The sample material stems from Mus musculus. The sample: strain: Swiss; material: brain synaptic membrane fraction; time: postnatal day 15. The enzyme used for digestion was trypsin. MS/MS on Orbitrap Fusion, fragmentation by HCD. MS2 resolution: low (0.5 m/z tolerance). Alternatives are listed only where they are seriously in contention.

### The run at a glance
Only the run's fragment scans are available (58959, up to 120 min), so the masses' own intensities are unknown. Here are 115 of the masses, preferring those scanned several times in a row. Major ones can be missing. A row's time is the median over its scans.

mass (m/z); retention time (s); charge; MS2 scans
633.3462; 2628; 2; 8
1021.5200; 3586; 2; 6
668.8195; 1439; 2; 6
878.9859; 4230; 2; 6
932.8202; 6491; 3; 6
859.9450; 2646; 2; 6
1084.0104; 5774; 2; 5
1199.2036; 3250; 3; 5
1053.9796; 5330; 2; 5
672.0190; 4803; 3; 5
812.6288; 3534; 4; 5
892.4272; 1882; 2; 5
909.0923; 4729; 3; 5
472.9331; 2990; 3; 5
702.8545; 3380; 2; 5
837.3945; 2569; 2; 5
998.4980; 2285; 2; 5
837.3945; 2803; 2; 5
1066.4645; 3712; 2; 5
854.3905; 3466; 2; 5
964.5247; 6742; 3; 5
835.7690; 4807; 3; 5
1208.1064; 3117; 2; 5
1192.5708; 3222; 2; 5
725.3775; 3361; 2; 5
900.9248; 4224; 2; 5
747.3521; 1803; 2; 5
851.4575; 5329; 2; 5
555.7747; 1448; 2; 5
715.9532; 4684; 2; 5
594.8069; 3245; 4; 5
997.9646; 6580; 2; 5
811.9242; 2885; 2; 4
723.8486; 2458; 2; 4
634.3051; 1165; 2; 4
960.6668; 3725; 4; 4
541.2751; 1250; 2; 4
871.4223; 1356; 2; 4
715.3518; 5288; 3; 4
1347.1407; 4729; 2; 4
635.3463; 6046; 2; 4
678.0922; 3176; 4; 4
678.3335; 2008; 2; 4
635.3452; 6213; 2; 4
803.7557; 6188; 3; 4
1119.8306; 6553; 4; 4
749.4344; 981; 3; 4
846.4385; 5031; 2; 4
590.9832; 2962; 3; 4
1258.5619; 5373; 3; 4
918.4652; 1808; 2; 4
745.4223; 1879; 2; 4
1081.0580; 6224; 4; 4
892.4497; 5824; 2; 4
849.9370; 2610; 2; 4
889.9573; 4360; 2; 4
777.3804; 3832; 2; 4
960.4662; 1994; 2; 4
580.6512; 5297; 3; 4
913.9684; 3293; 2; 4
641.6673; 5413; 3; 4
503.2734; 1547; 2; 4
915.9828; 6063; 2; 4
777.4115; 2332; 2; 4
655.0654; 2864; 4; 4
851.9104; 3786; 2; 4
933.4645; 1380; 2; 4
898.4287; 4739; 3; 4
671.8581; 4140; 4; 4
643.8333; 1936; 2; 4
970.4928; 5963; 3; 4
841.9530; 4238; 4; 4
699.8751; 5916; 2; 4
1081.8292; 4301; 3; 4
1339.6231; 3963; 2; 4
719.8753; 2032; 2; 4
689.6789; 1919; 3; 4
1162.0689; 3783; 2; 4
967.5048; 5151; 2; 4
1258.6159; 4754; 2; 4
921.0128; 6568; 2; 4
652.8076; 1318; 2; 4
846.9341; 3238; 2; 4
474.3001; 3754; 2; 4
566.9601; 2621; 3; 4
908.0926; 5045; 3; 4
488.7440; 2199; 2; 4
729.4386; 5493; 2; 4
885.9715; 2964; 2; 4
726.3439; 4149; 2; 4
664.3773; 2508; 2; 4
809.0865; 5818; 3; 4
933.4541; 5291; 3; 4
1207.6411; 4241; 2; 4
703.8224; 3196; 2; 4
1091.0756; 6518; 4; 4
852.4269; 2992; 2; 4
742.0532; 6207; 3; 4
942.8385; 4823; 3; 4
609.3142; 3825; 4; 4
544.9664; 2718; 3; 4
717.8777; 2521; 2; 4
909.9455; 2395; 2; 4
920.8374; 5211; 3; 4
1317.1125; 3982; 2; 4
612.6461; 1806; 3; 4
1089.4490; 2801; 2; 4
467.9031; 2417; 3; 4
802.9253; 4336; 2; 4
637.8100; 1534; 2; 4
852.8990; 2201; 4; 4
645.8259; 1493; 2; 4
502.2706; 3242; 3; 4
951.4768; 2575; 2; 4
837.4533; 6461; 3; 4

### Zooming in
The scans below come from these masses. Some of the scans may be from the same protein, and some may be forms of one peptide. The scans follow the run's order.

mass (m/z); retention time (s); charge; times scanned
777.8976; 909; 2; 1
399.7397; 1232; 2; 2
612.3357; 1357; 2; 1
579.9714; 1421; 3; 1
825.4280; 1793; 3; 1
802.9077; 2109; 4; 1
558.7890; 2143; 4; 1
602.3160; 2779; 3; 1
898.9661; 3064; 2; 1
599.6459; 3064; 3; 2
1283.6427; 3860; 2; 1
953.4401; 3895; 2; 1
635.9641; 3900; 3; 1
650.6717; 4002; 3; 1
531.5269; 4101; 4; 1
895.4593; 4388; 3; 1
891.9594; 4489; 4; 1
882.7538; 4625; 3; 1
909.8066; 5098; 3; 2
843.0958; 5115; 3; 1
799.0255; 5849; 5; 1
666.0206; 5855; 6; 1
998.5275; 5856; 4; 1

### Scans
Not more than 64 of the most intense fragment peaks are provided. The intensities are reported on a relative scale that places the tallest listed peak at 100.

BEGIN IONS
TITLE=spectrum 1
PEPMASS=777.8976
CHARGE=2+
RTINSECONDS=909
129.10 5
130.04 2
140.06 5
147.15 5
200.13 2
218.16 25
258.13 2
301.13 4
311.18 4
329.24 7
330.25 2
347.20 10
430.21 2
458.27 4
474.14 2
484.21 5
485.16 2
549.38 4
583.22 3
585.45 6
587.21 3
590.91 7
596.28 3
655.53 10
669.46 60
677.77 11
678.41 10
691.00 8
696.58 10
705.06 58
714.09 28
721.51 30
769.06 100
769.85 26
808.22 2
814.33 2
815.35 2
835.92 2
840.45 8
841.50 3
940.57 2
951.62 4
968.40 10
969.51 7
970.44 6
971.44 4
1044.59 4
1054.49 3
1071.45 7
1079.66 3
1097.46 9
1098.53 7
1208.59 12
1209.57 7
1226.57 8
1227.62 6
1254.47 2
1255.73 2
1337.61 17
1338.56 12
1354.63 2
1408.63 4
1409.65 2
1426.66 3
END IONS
Annotation:
ion	m/z
y1 +K	147.15
y2 +A	218.16
y3 +E	347.20
y4 +H	484.21
y5 +T	585.45
y7 +VR	840.45
y8 +Q	968.40
y9 +E	1097.46
y9^2	549.38
y10 +E	1226.57
y11 +Q	1354.63
y11^2	677.77
y12^2 +S	721.51
b4	458.27
b5 +E	587.21
b7 +QV	814.33
b8 +R	970.44
b9 +T	1071.45
b10 +H	1208.59
b11 +E	1337.61
b11^2	669.46
b12 +A	1408.63
b12^2	705.06
y1-H2O	129.10
y2-H2O	200.13
y9-H2O	1079.66
b3-H2O	311.18
b9-NH3	1054.49
a3	301.13
a4	430.21
precursor-H2O^2	769.06
y7 13C	841.50
y8 13C	969.51
b8 13C	971.44
y9 13C	1098.53
y10 13C	1227.62
b11 13C	1338.56
b12 13C	1409.65
Putative peptide: LSQEEQVRTHEAK (confidence 0.99)
Source protein: PH and SEC7 domain-containing protein 1 (Psd, Q5DTT2)

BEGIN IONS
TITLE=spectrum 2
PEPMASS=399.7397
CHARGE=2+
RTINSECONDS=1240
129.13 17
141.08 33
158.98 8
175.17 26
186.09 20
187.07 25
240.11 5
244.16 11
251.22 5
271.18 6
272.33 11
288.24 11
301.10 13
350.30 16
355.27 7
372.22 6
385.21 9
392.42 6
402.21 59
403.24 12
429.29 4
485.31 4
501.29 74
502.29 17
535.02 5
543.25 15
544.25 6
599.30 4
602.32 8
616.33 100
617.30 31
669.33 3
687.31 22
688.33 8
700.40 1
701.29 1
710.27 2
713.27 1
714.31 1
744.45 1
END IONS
Annotation: no ion series assigned
Putative peptide: unidentified

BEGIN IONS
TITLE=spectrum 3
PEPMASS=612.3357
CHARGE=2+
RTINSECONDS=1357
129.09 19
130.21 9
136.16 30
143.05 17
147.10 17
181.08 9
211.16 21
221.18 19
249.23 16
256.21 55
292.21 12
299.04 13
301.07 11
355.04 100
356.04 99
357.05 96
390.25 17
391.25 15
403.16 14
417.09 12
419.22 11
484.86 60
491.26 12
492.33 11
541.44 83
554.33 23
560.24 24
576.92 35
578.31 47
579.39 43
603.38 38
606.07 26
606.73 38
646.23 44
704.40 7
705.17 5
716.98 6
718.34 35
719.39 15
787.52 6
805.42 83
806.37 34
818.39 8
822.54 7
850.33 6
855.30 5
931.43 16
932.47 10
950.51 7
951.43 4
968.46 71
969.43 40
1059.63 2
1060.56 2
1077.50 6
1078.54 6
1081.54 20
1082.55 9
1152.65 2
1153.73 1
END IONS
Annotation:
ion	m/z
y1 +K	147.10
y3 +NE	390.25
y6 +SIK	718.34
y7 +S	805.42
y7^2	403.16
y8 +Y	968.46
y8^2	484.86
y9 +L	1081.54
y9^2	541.44
y10 +A	1152.65
y10^2	576.92
b2 +AA	143.05
b3 +L	256.21
b4 +Y	419.22
b10	1077.50
y1-H2O	129.09
y7-H2O	787.52
y8-H2O	950.51
b9-NH3	931.43
b10-H2O	1059.63
precursor-H2O^2	603.38
immonium Y	136.16
y6 13C	719.39
y7 13C	806.37
b9-NH3 13C	932.47
y8 13C	969.43
y9 13C	1082.55
y10 13C	1153.73
Putative peptide: AALYSSIKNEK (confidence 0.99)
Source protein: a variant or close relative of PH and SEC7 domain-containing protein 1 (Psd, Q5DTT2)

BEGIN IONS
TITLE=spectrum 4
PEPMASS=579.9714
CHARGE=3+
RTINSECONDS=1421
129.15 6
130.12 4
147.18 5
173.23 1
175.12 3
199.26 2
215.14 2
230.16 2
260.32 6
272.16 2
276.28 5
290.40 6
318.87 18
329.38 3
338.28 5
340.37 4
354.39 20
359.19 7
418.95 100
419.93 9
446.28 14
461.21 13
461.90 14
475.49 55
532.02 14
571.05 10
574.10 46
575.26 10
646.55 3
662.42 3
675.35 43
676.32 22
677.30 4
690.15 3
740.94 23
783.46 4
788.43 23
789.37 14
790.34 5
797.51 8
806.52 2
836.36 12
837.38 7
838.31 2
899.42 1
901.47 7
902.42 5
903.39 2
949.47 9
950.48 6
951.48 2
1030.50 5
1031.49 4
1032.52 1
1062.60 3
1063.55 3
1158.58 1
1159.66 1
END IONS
Annotation:
ion	m/z
y1 +R	175.12
y3 +PS	359.19
y4 +S	446.28
y6 +TQ	675.35
y6^2	338.28
y7 +I	788.43
y8 +I	901.47
y9 +E	1030.50
y11 +GA	1158.58
b6^2	318.87
b7^2 +A	354.39
b8 +E	836.36
b8^2	418.95
b9 +I	949.47
b9^2	475.49
b10 +I	1062.60
b10^2	532.02
b12^2 +TQ	646.55
y11-H2O^2	571.05
y6 13C	676.32
y7 13C	789.37
b8 13C	837.38
b9 13C	950.48
y11 13C	1159.66
Putative peptide: ARVDHGAEIITQSPSR selected as M+1 (confidence 0.90)
Source protein: Microtubule-associated protein 2 (Map2, P20357)

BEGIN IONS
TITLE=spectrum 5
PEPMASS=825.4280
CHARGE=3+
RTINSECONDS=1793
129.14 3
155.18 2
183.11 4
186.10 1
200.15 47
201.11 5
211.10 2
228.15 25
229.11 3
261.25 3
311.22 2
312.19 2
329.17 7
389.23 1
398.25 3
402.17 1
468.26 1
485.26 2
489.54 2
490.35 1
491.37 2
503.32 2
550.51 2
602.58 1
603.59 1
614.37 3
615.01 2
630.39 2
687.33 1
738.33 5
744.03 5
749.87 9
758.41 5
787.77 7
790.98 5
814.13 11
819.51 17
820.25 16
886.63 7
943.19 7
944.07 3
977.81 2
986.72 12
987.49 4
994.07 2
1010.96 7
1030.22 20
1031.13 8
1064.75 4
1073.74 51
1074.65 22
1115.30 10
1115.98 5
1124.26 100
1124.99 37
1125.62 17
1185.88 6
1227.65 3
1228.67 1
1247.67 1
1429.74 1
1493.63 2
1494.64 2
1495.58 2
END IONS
Annotation:
ion	m/z
y2 +NK	261.25
y5 +QLK	630.39
y10	1227.65
y10^2	614.37
y12 +SD	1429.74
y15^2 +NDI	886.63
y16^2 +L	943.19
y17^2 +S	986.72
y18^2 +S	1030.22
y19^2 +S	1073.74
y20^2 +T	1124.26
y20^3	749.87
b2 +NL	228.15
b3 +T	329.17
b5 +SS	503.32
b12	1247.67
y1-H2O	129.14
y19-H2O^2	1064.75
y20-H2O^2	1115.30
b3-H2O	311.22
b4-H2O	398.25
a2	200.15
precursor-H2O^3	819.51
y10 13C	1228.67
Putative peptide: NLTSSSLNDISDKPEKDQLKNK (confidence 0.99)
Source protein: Electrogenic sodium bicarbonate cotransporter 1 (Slc4a4, O88343)

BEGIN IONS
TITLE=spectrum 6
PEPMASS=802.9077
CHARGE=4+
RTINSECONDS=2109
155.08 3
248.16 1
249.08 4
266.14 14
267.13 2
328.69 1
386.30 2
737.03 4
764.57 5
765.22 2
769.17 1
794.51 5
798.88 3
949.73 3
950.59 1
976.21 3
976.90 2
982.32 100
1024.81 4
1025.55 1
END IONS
Annotation:
ion	m/z
y25^3	949.73
y26^3 +P	982.32
y27^3 +Q	1024.81
b2 +HQ	266.14
b2-NH3	249.08
Putative peptide: HQPPPIRNLHQSNFSLSGAQIDDNNPRR (confidence 0.60)
Source protein: Dihydropyrimidinase-related protein 1 (Crmp1, P97427), if the peptide is right

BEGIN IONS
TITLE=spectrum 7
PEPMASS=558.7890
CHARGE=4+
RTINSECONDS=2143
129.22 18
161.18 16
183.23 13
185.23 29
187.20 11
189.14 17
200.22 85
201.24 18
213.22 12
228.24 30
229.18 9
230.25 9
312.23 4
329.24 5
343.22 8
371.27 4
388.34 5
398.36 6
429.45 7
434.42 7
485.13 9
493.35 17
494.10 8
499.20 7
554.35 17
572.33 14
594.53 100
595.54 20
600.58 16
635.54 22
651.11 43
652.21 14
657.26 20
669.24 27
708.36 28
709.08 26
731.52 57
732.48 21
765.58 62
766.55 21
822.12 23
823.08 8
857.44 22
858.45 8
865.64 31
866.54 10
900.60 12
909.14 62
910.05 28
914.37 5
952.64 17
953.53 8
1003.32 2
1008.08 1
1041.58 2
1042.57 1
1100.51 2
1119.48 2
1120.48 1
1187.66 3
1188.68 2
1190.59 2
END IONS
Compared with scan 5, this peptide measures about 242.14 Da lighter. Shared peaks include scan 5's b2 and b3. Shifted by that mass, divided by the ion's charge: that scan's y5 to 388.34 (y3 here), y10^2 to 493.35 (y8^2 here), y12 to 1187.66 (y10 here), y15^2 to 765.58 (y13^2 here), y16^2 to 822.12 (y14^2 here).
Annotation:
ion	m/z
y3 +QLK	388.34
y7	857.44
y7^2	429.45
y8^2 +K	493.35
y9 +D	1100.51
y10 +S	1187.66
y10^2	594.53
y11^2 +I	651.11
y11^3	434.42
y12^2 +D	708.36
y13^2 +N	765.58
y14^2 +L	822.12
y16^2 +SS	909.14
y17^2 +S	952.64
y17^3	635.54
y18^3 +T	669.24
b2 +NL	228.24
b3 +T	329.24
y1-H2O	129.22
y3-NH3	371.27
b3-NH3	312.23
b4-H2O	398.36
b6-H2O	572.33
a2	200.22
b5-H2O or y4-H2O	485.13
y15^2 or b16^2	865.64
precursor-H2O^4	554.35
y7 13C	858.45
y10 13C	1188.68
Putative peptide: NLTSSSLNDISDKPEKDQLK (confidence 0.99)
Source protein: Electrogenic sodium bicarbonate cotransporter 1 (Slc4a4, O88343)

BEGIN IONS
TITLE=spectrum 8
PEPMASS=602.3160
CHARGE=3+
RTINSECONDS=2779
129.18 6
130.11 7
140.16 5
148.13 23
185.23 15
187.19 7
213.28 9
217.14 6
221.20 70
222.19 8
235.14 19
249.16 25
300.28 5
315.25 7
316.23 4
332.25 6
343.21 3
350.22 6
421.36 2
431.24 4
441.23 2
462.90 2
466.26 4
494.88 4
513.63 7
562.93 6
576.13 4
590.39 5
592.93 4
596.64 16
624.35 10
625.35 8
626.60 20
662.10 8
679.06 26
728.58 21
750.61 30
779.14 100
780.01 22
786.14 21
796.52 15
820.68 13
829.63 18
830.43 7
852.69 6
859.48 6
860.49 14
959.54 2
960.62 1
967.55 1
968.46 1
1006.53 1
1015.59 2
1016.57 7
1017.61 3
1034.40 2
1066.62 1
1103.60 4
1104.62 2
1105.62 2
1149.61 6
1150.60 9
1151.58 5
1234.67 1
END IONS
Annotation:
ion	m/z
y7	779.14
y11^2	626.60
b11^2	679.06
b12^2 +V	728.58
b13^2 or y13^2	786.14
y14^2 or b14^2	829.63
y7 13C	780.01
Putative peptide: M(ox)SRYLLFVLSMVDSK (confidence 0.40)
Source protein: Uncharacterized protein (Gm20038, Q3UPM0), if the peptide is right

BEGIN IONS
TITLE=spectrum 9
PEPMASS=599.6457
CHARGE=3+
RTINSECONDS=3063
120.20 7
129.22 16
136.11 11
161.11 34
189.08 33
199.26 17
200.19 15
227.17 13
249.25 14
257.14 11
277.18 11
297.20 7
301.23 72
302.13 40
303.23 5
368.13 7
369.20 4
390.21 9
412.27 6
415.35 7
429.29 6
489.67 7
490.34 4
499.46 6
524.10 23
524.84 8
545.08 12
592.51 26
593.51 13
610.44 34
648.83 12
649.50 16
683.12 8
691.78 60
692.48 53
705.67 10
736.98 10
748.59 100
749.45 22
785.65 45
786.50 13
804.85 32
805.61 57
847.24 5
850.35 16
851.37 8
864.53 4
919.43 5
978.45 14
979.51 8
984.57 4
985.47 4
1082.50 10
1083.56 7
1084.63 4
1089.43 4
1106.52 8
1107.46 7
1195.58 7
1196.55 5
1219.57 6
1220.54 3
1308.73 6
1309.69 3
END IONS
Annotation:
ion	m/z
y3 +PGK	301.23
y4 +Q	429.29
y5 +Y	592.51
y7 +EE	850.35
y8 +K	978.45
y8^2	489.67
y9 +Q	1106.52
y10 +L	1219.57
y10^2	610.44
y11^2 +Y	691.78
y12^2 +L	748.59
y13^2 +I	804.85
b2 +GM	189.08
b4 +IL	415.35
y4-NH3	412.27
a2	161.11
immonium Y	136.11
y5 13C	593.51
y7 13C	851.37
y8 13C	979.51
y9 13C	1107.46
y10 13C	1220.54
Putative peptide: GMILYLQKEEYQPGK (confidence 0.99)
Source protein: PH and SEC7 domain-containing protein 1 (Psd, Q5DTT2)

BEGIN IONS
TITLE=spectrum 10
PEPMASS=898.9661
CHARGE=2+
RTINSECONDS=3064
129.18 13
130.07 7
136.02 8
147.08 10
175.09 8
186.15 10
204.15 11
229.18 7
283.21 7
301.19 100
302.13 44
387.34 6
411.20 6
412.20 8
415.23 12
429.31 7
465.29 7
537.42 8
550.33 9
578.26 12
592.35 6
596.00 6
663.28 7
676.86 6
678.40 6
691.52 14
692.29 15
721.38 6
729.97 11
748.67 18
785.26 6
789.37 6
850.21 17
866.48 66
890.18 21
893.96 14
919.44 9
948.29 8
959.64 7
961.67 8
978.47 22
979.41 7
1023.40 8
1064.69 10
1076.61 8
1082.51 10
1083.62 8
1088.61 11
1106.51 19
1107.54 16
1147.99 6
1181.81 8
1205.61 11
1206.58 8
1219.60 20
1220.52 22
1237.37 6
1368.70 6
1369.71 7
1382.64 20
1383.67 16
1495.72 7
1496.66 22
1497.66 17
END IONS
Same neutral mass as scan 9, at another charge and at about the same time. Recurring here: that scan's b4, y3, y4, y5, y8, y9 and y10.
Annotation:
ion	m/z
y1 +K	147.08
y2 +G	204.15
y3 +P	301.19
y4 +Q	429.31
y5 +Y	592.35
y6 +E	721.38
y8 +KE	978.47
y9 +Q	1106.51
y10 +L	1219.60
y11 +Y	1382.64
y11^2	692.29
y12 +L	1495.72
b4	415.23
b5 +Y	578.26
b9	1076.61
b10 +E	1205.61
b11 +Y	1368.70
b12 +Q	1496.66
y2-H2O	186.15
y3-H2O	283.21
y4-H2O	411.20
y4-NH3	412.20
a4	387.34
a5	550.33
a6	663.28
precursor-H2O^2	890.18
immonium Y	136.02
y8 13C	979.41
y9 13C	1107.54
b10 13C	1206.58
y11 13C	1383.67
b12 13C	1497.66
Putative peptide: GMILYLQKEEYQPGK (confidence 0.99)
Source protein: PH and SEC7 domain-containing protein 1 (Psd, Q5DTT2)

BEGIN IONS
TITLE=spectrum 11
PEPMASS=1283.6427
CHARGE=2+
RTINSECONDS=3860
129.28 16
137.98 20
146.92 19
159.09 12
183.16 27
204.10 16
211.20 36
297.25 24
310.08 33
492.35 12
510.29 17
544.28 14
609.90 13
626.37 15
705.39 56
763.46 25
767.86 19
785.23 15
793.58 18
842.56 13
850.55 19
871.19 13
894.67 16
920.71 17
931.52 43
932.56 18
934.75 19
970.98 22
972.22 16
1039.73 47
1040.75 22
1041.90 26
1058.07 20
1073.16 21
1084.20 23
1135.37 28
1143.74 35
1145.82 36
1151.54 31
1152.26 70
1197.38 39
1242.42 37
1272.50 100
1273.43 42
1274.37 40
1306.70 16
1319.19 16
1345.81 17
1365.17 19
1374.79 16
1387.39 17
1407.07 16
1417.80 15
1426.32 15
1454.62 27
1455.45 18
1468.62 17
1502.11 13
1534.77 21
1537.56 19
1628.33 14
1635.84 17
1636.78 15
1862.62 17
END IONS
Annotation:
ion	m/z
y2 +YK	310.08
y7	705.39
y9 +PE	931.52
y11 +LT	1145.82
y22^2	1084.20
b6	544.28
b14	1306.70
b16 +DL	1534.77
b16^2	767.86
b17 +T	1635.84
y9 13C	932.56
b17 13C	1636.78
Putative peptide: RVSGGSGSSSSPFLDLTPEPGAAVYK (confidence 0.90)
Source protein: PH and SEC7 domain-containing protein 1 (Psd, Q5DTT2)

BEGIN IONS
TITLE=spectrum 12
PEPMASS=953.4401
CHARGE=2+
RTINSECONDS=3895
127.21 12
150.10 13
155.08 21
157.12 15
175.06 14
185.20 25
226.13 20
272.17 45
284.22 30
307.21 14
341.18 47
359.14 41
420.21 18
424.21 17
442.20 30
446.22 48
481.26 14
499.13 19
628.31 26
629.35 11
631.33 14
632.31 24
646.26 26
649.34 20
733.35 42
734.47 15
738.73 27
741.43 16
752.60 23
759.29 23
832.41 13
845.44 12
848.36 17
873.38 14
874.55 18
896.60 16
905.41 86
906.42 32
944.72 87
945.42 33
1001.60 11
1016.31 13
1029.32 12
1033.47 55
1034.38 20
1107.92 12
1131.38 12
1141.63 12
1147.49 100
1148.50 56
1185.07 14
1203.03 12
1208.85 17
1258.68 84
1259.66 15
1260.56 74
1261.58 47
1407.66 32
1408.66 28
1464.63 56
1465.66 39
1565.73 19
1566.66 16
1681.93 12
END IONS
Annotation:
ion	m/z
y1 +R	175.06
y2 +P	272.17
y3 +S	359.14
y4 +S	446.22
y5 +W	632.31
y6 +T	733.35
y7 +D	848.36
y8 +G	905.41
y9 +Q	1033.47
y10 +N	1147.49
y11 +L	1260.56
y12 +F	1407.66
y13 +G	1464.63
y14 +T	1565.73
b2 +GP	155.08
b3 +A	226.13
b4 +D	341.18
b5 +T	442.20
b6 +G	499.13
b7 +F	646.26
b8 +L	759.29
b9 +N	873.38
b10 +Q	1001.60
y1-H2O	157.12
b5-H2O	424.21
b6-H2O	481.26
b7-H2O	628.31
b8-H2O	741.43
a2	127.21
a9	845.44
precursor-H2O^2	944.72
precursor-NH3^2	945.42
b7-H2O 13C	629.35
y6 13C	734.47
y8 13C	906.42
y9 13C	1034.38
y10 13C	1148.50
y11 13C	1261.58
y12 13C	1408.66
y13 13C	1465.66
y14 13C	1566.66
Putative peptide: GPADTGFLNQGDTWSSPR (confidence 0.99)
Source protein: PH and SEC7 domain-containing protein 1 (Psd, Q5DTT2)

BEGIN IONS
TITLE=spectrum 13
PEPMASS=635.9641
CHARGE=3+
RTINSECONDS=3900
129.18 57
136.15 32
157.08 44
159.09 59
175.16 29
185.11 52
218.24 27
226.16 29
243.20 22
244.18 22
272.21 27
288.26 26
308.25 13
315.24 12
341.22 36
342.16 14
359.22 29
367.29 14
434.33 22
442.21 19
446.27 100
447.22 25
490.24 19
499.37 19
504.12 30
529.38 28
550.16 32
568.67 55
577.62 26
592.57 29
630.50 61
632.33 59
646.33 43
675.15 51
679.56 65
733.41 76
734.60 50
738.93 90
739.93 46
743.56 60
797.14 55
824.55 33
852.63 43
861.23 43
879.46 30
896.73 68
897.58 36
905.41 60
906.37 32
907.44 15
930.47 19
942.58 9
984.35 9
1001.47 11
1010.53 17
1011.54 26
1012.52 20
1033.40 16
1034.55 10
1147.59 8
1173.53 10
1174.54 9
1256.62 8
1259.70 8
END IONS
The same neutral mass as scan 12, in a different charge state and at about the same time. Shared peaks include scan 12's y2, y3, y4, y5, y6, y8, y9 and y10.
Annotation:
ion	m/z
y1 +R	175.16
y2 +P	272.21
y3 +S	359.22
y4 +S	446.27
y5 +W	632.33
y6 +T	733.41
y6^2	367.29
y8 +GD	905.41
y9 +Q	1033.40
y10 +N	1147.59
b3 +GPA	226.16
b4 +D	341.22
b5 +T	442.21
b6 +G	499.37
b7 +F	646.33
b10 +LNQ	1001.47
b12 +GD	1173.53
y1-H2O	157.08
b13-H2O	1256.62
immonium W	159.09
y4 13C	447.22
y8 13C	906.37
y9 13C	1034.55
Putative peptide: GPADTGFLNQGDTWSSPR (confidence 0.99)
Source protein: PH and SEC7 domain-containing protein 1 (Psd, Q5DTT2)

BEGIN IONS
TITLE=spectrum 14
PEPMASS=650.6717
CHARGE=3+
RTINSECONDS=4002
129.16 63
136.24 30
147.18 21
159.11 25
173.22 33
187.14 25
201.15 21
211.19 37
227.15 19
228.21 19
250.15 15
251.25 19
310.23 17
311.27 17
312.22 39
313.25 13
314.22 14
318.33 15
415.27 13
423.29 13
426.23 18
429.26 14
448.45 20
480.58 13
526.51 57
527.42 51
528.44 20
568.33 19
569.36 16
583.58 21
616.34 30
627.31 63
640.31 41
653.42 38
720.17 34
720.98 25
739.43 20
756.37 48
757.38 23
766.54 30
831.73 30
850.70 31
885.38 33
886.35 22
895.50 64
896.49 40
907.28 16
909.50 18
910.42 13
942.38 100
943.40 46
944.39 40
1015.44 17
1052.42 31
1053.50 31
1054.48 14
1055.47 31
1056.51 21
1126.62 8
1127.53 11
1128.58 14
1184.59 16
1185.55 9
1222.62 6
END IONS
Annotation:
ion	m/z
y3 +TFR	423.29
y5 +TC	627.31
y5^2	314.22
y6 +E	756.37
y7 +E	885.38
y8 +G	942.38
y9 +L	1055.47
y10 +E	1184.59
b7	653.42
b8 +I	766.54
b9 +E	895.50
b9^2	448.45
y6-NH3	739.43
b2-NH3	211.19
y6 13C	757.38
y7 13C	886.35
b9 13C	896.49
y8 13C	943.40
y9 13C	1056.51
y10 13C	1185.55
Putative peptide: KVPGVTAIELGEETCTFR (confidence 0.99)
Source protein: FMR1 autosomal homolog 2 (Fxr2, A0A991EKZ2)

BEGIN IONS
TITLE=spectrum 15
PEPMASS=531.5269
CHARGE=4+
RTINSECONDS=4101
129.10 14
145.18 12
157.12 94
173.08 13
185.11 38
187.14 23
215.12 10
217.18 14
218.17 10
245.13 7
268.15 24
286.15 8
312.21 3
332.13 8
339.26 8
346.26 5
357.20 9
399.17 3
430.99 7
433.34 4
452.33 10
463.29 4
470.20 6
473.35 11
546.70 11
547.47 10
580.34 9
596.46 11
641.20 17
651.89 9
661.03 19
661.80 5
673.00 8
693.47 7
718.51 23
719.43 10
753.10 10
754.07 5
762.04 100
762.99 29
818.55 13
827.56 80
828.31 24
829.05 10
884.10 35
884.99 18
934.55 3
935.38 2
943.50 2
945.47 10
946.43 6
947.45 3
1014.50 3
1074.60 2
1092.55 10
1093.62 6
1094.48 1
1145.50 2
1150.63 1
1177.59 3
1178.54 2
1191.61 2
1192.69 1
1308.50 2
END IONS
Annotation:
ion	m/z
y3 +KAK	346.26
y5 +AY	580.34
y6 +I	693.47
y8 +HD	945.47
y9 +F	1092.55
y9^2	546.70
y10 +V	1191.61
y10^2	596.46
y11^2 +E	661.03
y12^2 +D	718.51
y13^2 +S	762.04
y14^2 +M	827.56
y15^2 +L	884.10
y16^2 +T	934.55
b2 +AI	185.11
b4 +AT	357.20
b5 +L	470.20
y1-H2O	129.10
y11-H2O^2	651.89
y13-H2O^2	753.10
y14-H2O^2	818.55
b4-H2O	339.26
b5-H2O	452.33
a2	157.12
y8^2 or y12-H2O^3	473.35
y8 13C	946.43
y9 13C	1093.62
y10 13C	1192.69
Putative peptide: AIATLMSDEVFHDIAYKAK (confidence 0.98)
Source protein: Electrogenic sodium bicarbonate cotransporter 1 (Slc4a4, O88343)

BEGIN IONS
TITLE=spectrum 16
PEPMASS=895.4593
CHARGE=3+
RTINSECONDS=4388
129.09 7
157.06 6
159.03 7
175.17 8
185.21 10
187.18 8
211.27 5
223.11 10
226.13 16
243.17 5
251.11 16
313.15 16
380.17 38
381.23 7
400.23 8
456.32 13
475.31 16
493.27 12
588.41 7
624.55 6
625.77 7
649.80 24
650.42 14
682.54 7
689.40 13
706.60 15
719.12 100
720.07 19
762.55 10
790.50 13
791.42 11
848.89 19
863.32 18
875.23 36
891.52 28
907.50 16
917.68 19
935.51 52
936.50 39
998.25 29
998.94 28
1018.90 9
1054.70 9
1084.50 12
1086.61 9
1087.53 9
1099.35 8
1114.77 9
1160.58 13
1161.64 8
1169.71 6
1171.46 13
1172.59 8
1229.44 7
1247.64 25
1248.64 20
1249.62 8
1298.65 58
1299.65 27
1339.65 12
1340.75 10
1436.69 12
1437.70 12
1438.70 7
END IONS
Annotation:
ion	m/z
y1 +R	175.17
y8	790.50
y10 +MY	1084.50
y13 +PAS	1339.65
y14 +P	1436.69
y14^2	719.12
y15^2 +S	762.55
y17^2 +PQ	875.23
y22^2	1114.77
b3 +RWL	456.32
b5 +PE	682.54
b8 +GPV	935.51
b10 +PQ	1160.58
b11 +S	1247.64
b11^2	624.55
y1-H2O	157.06
a1	129.09
a8	907.50
y11 or y23^2	1171.46
immonium W	159.03
b8 13C	936.50
b10 13C	1161.64
b11 13C	1248.64
y13 13C	1340.75
y14 13C	1437.70
Putative peptide: RWLPEGPVPQSPPASMYGSTGSLIR selected as M+1 (confidence 0.90)
Source protein: PH and SEC7 domain-containing protein 1 (Psd, Q5DTT2)

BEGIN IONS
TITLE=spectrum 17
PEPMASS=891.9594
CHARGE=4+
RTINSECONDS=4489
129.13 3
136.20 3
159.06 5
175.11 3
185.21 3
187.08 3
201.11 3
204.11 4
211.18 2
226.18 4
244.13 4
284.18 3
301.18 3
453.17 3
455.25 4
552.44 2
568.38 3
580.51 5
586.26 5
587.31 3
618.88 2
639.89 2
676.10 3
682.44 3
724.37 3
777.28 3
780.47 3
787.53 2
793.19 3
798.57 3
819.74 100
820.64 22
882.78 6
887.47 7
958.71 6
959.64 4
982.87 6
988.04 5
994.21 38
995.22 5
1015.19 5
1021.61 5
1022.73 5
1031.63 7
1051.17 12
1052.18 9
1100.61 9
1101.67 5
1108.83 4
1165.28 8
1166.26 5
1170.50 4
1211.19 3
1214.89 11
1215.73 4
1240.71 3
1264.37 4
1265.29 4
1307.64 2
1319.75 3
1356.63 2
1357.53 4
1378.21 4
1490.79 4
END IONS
Annotation:
ion	m/z
y7	724.37
y12	1307.64
y18^2	958.71
y20^2 +GQ	1051.17
y21^2 +V	1100.61
y22^2 +E	1165.28
y23^2 +V	1214.89
y24^2 +V	1264.37
y28^3	994.21
b2 +WN	301.18
b5 +TAL	586.26
y2-NH3	201.11
y8-H2O	819.74
b2-NH3	284.18
b4-H2O	455.25
b5-H2O	568.38
b9-NH3	1021.61
immonium Y	136.20
b5 13C	587.31
y8-H2O 13C	820.64
Putative peptide: WNTALPQVQVVEVGQDGGTYDKDNLLIQHAGAK (confidence 0.90)
Source protein: Rho guanine nucleotide exchange factor 10-like protein (Arhgef10l, A2AWP8)

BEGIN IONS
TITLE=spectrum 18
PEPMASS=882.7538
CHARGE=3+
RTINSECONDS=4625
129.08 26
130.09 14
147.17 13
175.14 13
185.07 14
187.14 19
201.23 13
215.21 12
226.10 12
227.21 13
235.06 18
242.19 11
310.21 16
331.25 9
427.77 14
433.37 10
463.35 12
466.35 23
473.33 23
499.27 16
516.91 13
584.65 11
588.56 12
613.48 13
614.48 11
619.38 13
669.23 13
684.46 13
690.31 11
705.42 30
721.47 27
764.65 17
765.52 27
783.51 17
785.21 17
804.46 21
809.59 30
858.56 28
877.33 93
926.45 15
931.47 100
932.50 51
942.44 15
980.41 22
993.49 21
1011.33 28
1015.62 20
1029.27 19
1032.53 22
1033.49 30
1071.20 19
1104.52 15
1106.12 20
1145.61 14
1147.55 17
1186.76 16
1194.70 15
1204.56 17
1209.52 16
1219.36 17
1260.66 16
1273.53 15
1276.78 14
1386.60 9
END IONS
Annotation:
ion	m/z
y1 +K	147.17
y2 +Y	310.21
y7	705.42
y9 +PE	931.47
y10 +T	1032.53
y10^2	516.91
y11 +L	1145.61
y12 +D	1260.66
b10	942.44
b11 +S	1029.27
b13 +PF	1273.53
b14 +L	1386.60
b17^2 +DLT	858.56
b13-H3PO4^2	588.56
b11-H3PO4^2 or y9^2	466.35
y15^2 or b17-H3PO4^2	809.59
b11-H2O or b20-H2O^2	1011.33
y9 13C	932.50
Putative peptide: RVSGGSGS(ph)SSSPFLDLTPEPGAAVYK (confidence 0.25); or RVSGGS(ph)GSSSSPFLDLTPEPGAAVYK (confidence 0.15); or RVSGGSGSS(ph)SSPFLDLTPEPGAAVYK (confidence 0.15); or RVS(ph)GGSGSSSSPFLDLTPEPGAAVYK (confidence 0.10)
The fragments leave the site open.
Source protein: PH and SEC7 domain-containing protein 1 (Psd, Q5DTT2), if the peptide is right

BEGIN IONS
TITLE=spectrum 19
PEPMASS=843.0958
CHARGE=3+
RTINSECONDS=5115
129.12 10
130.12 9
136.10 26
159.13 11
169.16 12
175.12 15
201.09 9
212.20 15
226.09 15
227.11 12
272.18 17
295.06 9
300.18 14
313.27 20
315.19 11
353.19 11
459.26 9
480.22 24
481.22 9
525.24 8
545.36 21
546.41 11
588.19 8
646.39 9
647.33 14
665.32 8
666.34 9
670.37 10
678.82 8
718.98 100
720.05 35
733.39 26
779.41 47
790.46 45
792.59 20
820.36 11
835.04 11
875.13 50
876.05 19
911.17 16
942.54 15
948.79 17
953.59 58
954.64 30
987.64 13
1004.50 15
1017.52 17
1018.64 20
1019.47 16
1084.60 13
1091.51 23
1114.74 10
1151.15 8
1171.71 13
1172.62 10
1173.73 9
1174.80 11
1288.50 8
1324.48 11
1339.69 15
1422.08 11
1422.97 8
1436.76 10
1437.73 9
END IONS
Annotation:
ion	m/z
y1 +R	175.12
y5	545.36
y6 +T	646.39
y7 +S	733.39
y8 +G	790.46
y9 +Y	953.59
y10 +M	1084.60
y13 +PAS	1339.69
y14 +P	1436.76
y14^2	718.98
y17^2 +PQS	875.13
y22^2	1114.74
b2 +WL	300.18
b7	779.41
b9 +PQ	1004.50
b10 +S	1091.51
b13^2 +PPA	678.82
a2	272.18
immonium Y	136.10
immonium W	159.13
y9 13C	954.64
y14 13C	1437.73
Putative peptide: WLPEGPVPQSPPASMYGSTGSLIR (confidence 0.99)
Source protein: PH and SEC7 domain-containing protein 1 (Psd, Q5DTT2)

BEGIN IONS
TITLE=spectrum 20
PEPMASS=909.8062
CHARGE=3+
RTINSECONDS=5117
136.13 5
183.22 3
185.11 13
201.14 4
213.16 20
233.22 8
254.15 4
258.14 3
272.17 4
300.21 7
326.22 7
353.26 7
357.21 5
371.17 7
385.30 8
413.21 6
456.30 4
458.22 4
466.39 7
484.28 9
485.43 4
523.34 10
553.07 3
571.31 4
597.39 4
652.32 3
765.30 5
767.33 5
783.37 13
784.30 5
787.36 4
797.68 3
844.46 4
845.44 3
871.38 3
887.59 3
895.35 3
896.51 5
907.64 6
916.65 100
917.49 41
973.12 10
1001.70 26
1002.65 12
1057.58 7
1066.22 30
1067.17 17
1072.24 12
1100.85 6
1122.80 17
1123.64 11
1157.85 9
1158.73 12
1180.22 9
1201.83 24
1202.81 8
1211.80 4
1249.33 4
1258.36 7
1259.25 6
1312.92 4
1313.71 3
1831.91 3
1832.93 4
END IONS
Annotation:
ion	m/z
y4	523.34
y16	1831.91
y16^2	916.65
y17^2 +I	973.12
y18^2 +G	1001.70
y19^2 +E	1066.22
y21^2 +AI	1157.85
y22^2 +S	1201.83
y23^2 +L	1258.36
b2 +VL	213.16
b3 +L	326.22
b4 +S	413.21
b5 +A	484.28
b6 +I	597.39
b8 +EG	783.37
b8-H2O	765.30
a2	185.11
a4	385.30
a5	456.30
y20^2 or b22-H2O^2	1122.80
immonium Y	136.13
b5 13C	485.43
b8 13C	784.30
y16 13C	1832.93
Putative peptide: VLLSAIEGIPGSDYVNANYIDGYRK (confidence 0.99)
Source protein: Receptor-type tyrosine-protein phosphatase delta (Ptprd, Q64487)

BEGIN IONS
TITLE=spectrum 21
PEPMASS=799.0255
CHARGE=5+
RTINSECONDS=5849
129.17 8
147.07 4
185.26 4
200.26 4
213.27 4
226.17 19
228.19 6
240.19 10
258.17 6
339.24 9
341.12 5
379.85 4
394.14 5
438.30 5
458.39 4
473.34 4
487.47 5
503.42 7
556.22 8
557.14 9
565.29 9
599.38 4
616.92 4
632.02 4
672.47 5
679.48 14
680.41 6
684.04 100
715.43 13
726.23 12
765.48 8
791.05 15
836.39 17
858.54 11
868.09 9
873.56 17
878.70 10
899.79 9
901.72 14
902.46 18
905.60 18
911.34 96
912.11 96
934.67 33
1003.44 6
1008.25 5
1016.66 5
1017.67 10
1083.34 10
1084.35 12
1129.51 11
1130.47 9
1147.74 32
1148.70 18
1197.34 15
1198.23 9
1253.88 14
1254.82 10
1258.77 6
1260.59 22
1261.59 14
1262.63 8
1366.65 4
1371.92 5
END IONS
Annotation:
ion	m/z
y1 +K	147.07
y4 +LKD	503.42
y6 +PD	715.43
y15^2	868.09
y18^2 +IAD	1017.67
y19^2 +M	1083.34
y20^2 +E	1147.74
y20^3	765.48
y21^2 +V	1197.34
y22^2 +L	1253.88
y22^3	836.39
y24^2 +PQ	1366.65
y24^3	911.34
b3 +GSI	258.17
b8	902.46
b9^2 +A	487.47
b12 +SSL	1260.59
y1-H2O	129.17
b3-H2O	240.19
b6-H2O	599.38
b11-H2O or b21^2	1129.51
Putative peptide: GSIMLDREASSLPQLVEMIADHQIETGLLKPDLKDK (confidence 0.99)
Source protein: Electrogenic sodium bicarbonate cotransporter 1 (Slc4a4, O88343)

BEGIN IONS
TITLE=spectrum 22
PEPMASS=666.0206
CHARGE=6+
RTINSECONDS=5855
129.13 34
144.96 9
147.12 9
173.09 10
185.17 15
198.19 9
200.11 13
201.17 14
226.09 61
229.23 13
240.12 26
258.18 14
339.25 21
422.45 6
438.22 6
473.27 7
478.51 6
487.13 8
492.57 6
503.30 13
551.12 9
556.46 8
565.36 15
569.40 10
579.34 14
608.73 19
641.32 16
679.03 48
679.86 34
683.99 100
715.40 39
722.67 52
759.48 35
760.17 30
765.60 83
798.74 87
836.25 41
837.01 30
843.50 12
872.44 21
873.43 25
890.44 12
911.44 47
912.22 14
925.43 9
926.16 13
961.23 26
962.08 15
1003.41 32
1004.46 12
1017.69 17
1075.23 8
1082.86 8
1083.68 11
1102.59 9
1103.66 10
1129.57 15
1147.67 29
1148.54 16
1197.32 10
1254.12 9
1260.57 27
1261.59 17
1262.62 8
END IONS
The same neutral mass as scan 21, at another charge and at about the same time. The peaks in common include scan 21's y6, y18^2, y19^2, y20^3, y21^2, y22^2, y22^3 and y24^3.
Annotation:
ion	m/z
y1 +K	147.12
y4 +LKD	503.30
y6 +PD	715.40
y7 +K	843.50
y7^2	422.45
y16^2	925.43
y17^2 +A	961.23
y18^2 +I	1017.69
y19^2 +M	1082.86
y19^3	722.67
y20^3 +E	765.60
y21^2 +V	1197.32
y22^2 +L	1254.12
y22^3	836.25
y24^3 +PQ	911.44
b2 +GS	144.96
b3 +I	258.18
b9^2	487.13
b12 +SSL	1260.57
y1-H2O	129.13
b3-H2O	240.12
y18^3 or y12^2	679.03
y21^3 or b22^3	798.74
y20^2 or b11	1147.67
Putative peptide: GSIMLDREASSLPQLVEMIADHQIETGLLKPDLKDK (confidence 0.99)
Source protein: Electrogenic sodium bicarbonate cotransporter 1 (Slc4a4, O88343)

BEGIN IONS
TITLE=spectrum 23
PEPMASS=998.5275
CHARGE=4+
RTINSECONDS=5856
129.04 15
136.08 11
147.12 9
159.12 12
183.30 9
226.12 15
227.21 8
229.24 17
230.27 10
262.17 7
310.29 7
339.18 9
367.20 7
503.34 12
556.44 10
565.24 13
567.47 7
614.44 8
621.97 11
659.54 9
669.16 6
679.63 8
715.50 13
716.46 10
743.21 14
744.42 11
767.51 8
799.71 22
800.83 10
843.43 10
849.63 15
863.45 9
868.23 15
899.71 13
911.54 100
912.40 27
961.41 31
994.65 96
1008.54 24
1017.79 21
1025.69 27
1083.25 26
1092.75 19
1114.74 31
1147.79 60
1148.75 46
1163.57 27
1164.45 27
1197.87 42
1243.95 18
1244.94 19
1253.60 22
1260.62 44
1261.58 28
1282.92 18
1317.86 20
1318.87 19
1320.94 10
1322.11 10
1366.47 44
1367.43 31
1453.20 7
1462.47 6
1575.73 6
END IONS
Same neutral mass as scan 22, at another charge and at about the same time. Recurring here: scan 22's y1, y4, y6, y7, y17^2, y18^2, y19^2 and y24^3.
Annotation:
ion	m/z
y1 +K	147.12
y2 +D	262.17
y4 +LK	503.34
y6 +PD	715.50
y7 +K	843.43
y11^2	614.44
y15^2	868.23
y17^2 +AD	961.41
y18^2 +I	1017.79
y19^2 +M	1083.25
y20^2 +E	1147.79
y22^2 +LV	1253.60
y23^2 +Q	1317.86
y24^2 +P	1366.47
y24^3	911.54
b12	1260.62
b13^2 +P	679.63
b16^2 +QLV	849.63
b22^2	1197.87
y1-H2O	129.04
y18-H2O^2	1008.54
y14^2 or b15^2	799.71
Putative peptide: GSIMLDREASSLPQLVEMIADHQIETGLLKPDLKDK (confidence 0.99)
Source protein: Electrogenic sodium bicarbonate cotransporter 1 (Slc4a4, O88343)

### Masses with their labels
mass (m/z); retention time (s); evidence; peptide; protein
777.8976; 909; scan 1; LSQEEQVRTHEAK; Psd
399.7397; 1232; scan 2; unknown; -
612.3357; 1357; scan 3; AALYSSIKNEK; a variant or close relative of Psd
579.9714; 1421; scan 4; ARVDHGAEIITQSPSR selected as M+1; Map2
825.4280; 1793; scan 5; NLTSSSLNDISDKPEKDQLKNK; Slc4a4
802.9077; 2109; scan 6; HQPPPIRNLHQSNFSLSGAQIDDNNPRR (uncertain); Crmp1, if the peptide is right
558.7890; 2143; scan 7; NLTSSSLNDISDKPEKDQLK; Slc4a4
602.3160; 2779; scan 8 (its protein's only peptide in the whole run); M(ox)SRYLLFVLSMVDSK (only a guess); Uncharacterized protein (Q3UPM0), if the peptide is right (rests on one peptide)
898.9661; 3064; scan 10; GMILYLQKEEYQPGK; Psd
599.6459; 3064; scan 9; GMILYLQKEEYQPGK; Psd
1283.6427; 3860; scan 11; RVSGGSGSSSSPFLDLTPEPGAAVYK; Psd
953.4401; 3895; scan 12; GPADTGFLNQGDTWSSPR; Psd
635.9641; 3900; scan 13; GPADTGFLNQGDTWSSPR; Psd
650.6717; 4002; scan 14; KVPGVTAIELGEETCTFR; Fxr2
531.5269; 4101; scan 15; AIATLMSDEVFHDIAYKAK; Slc4a4
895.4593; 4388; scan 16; RWLPEGPVPQSPPASMYGSTGSLIR selected as M+1; Psd
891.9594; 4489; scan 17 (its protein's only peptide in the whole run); WNTALPQVQVVEVGQDGGTYDKDNLLIQHAGAK; Arhgef10l (rests on one peptide)
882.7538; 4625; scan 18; RVSGGSGS(ph)SSSPFLDLTPEPGAAVYK (only a guess); Psd, if the peptide is right
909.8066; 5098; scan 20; VLLSAIEGIPGSDYVNANYIDGYRK; Ptprd
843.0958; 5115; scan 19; WLPEGPVPQSPPASMYGSTGSLIR; Psd
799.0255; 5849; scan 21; GSIMLDREASSLPQLVEMIADHQIETGLLKPDLKDK; Slc4a4
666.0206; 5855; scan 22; GSIMLDREASSLPQLVEMIADHQIETGLLKPDLKDK; Slc4a4
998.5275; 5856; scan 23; GSIMLDREASSLPQLVEMIADHQIETGLLKPDLKDK; Slc4a4

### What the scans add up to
- Scans 1, 3, 9, 10, 11, 12, 13, 16 and 19: 7 peptides of PH and SEC7 domain-containing protein 1 (Psd, Q5DTT2) or of its close relatives. Scan 18 may belong here too.
- Scans 5, 7, 15, 21, 22 and 23: 4 peptides of Electrogenic sodium bicarbonate cotransporter 1 (Slc4a4, O88343). These scans cover residues 168-203, 252-273 and 343-361 of its 1079 residues.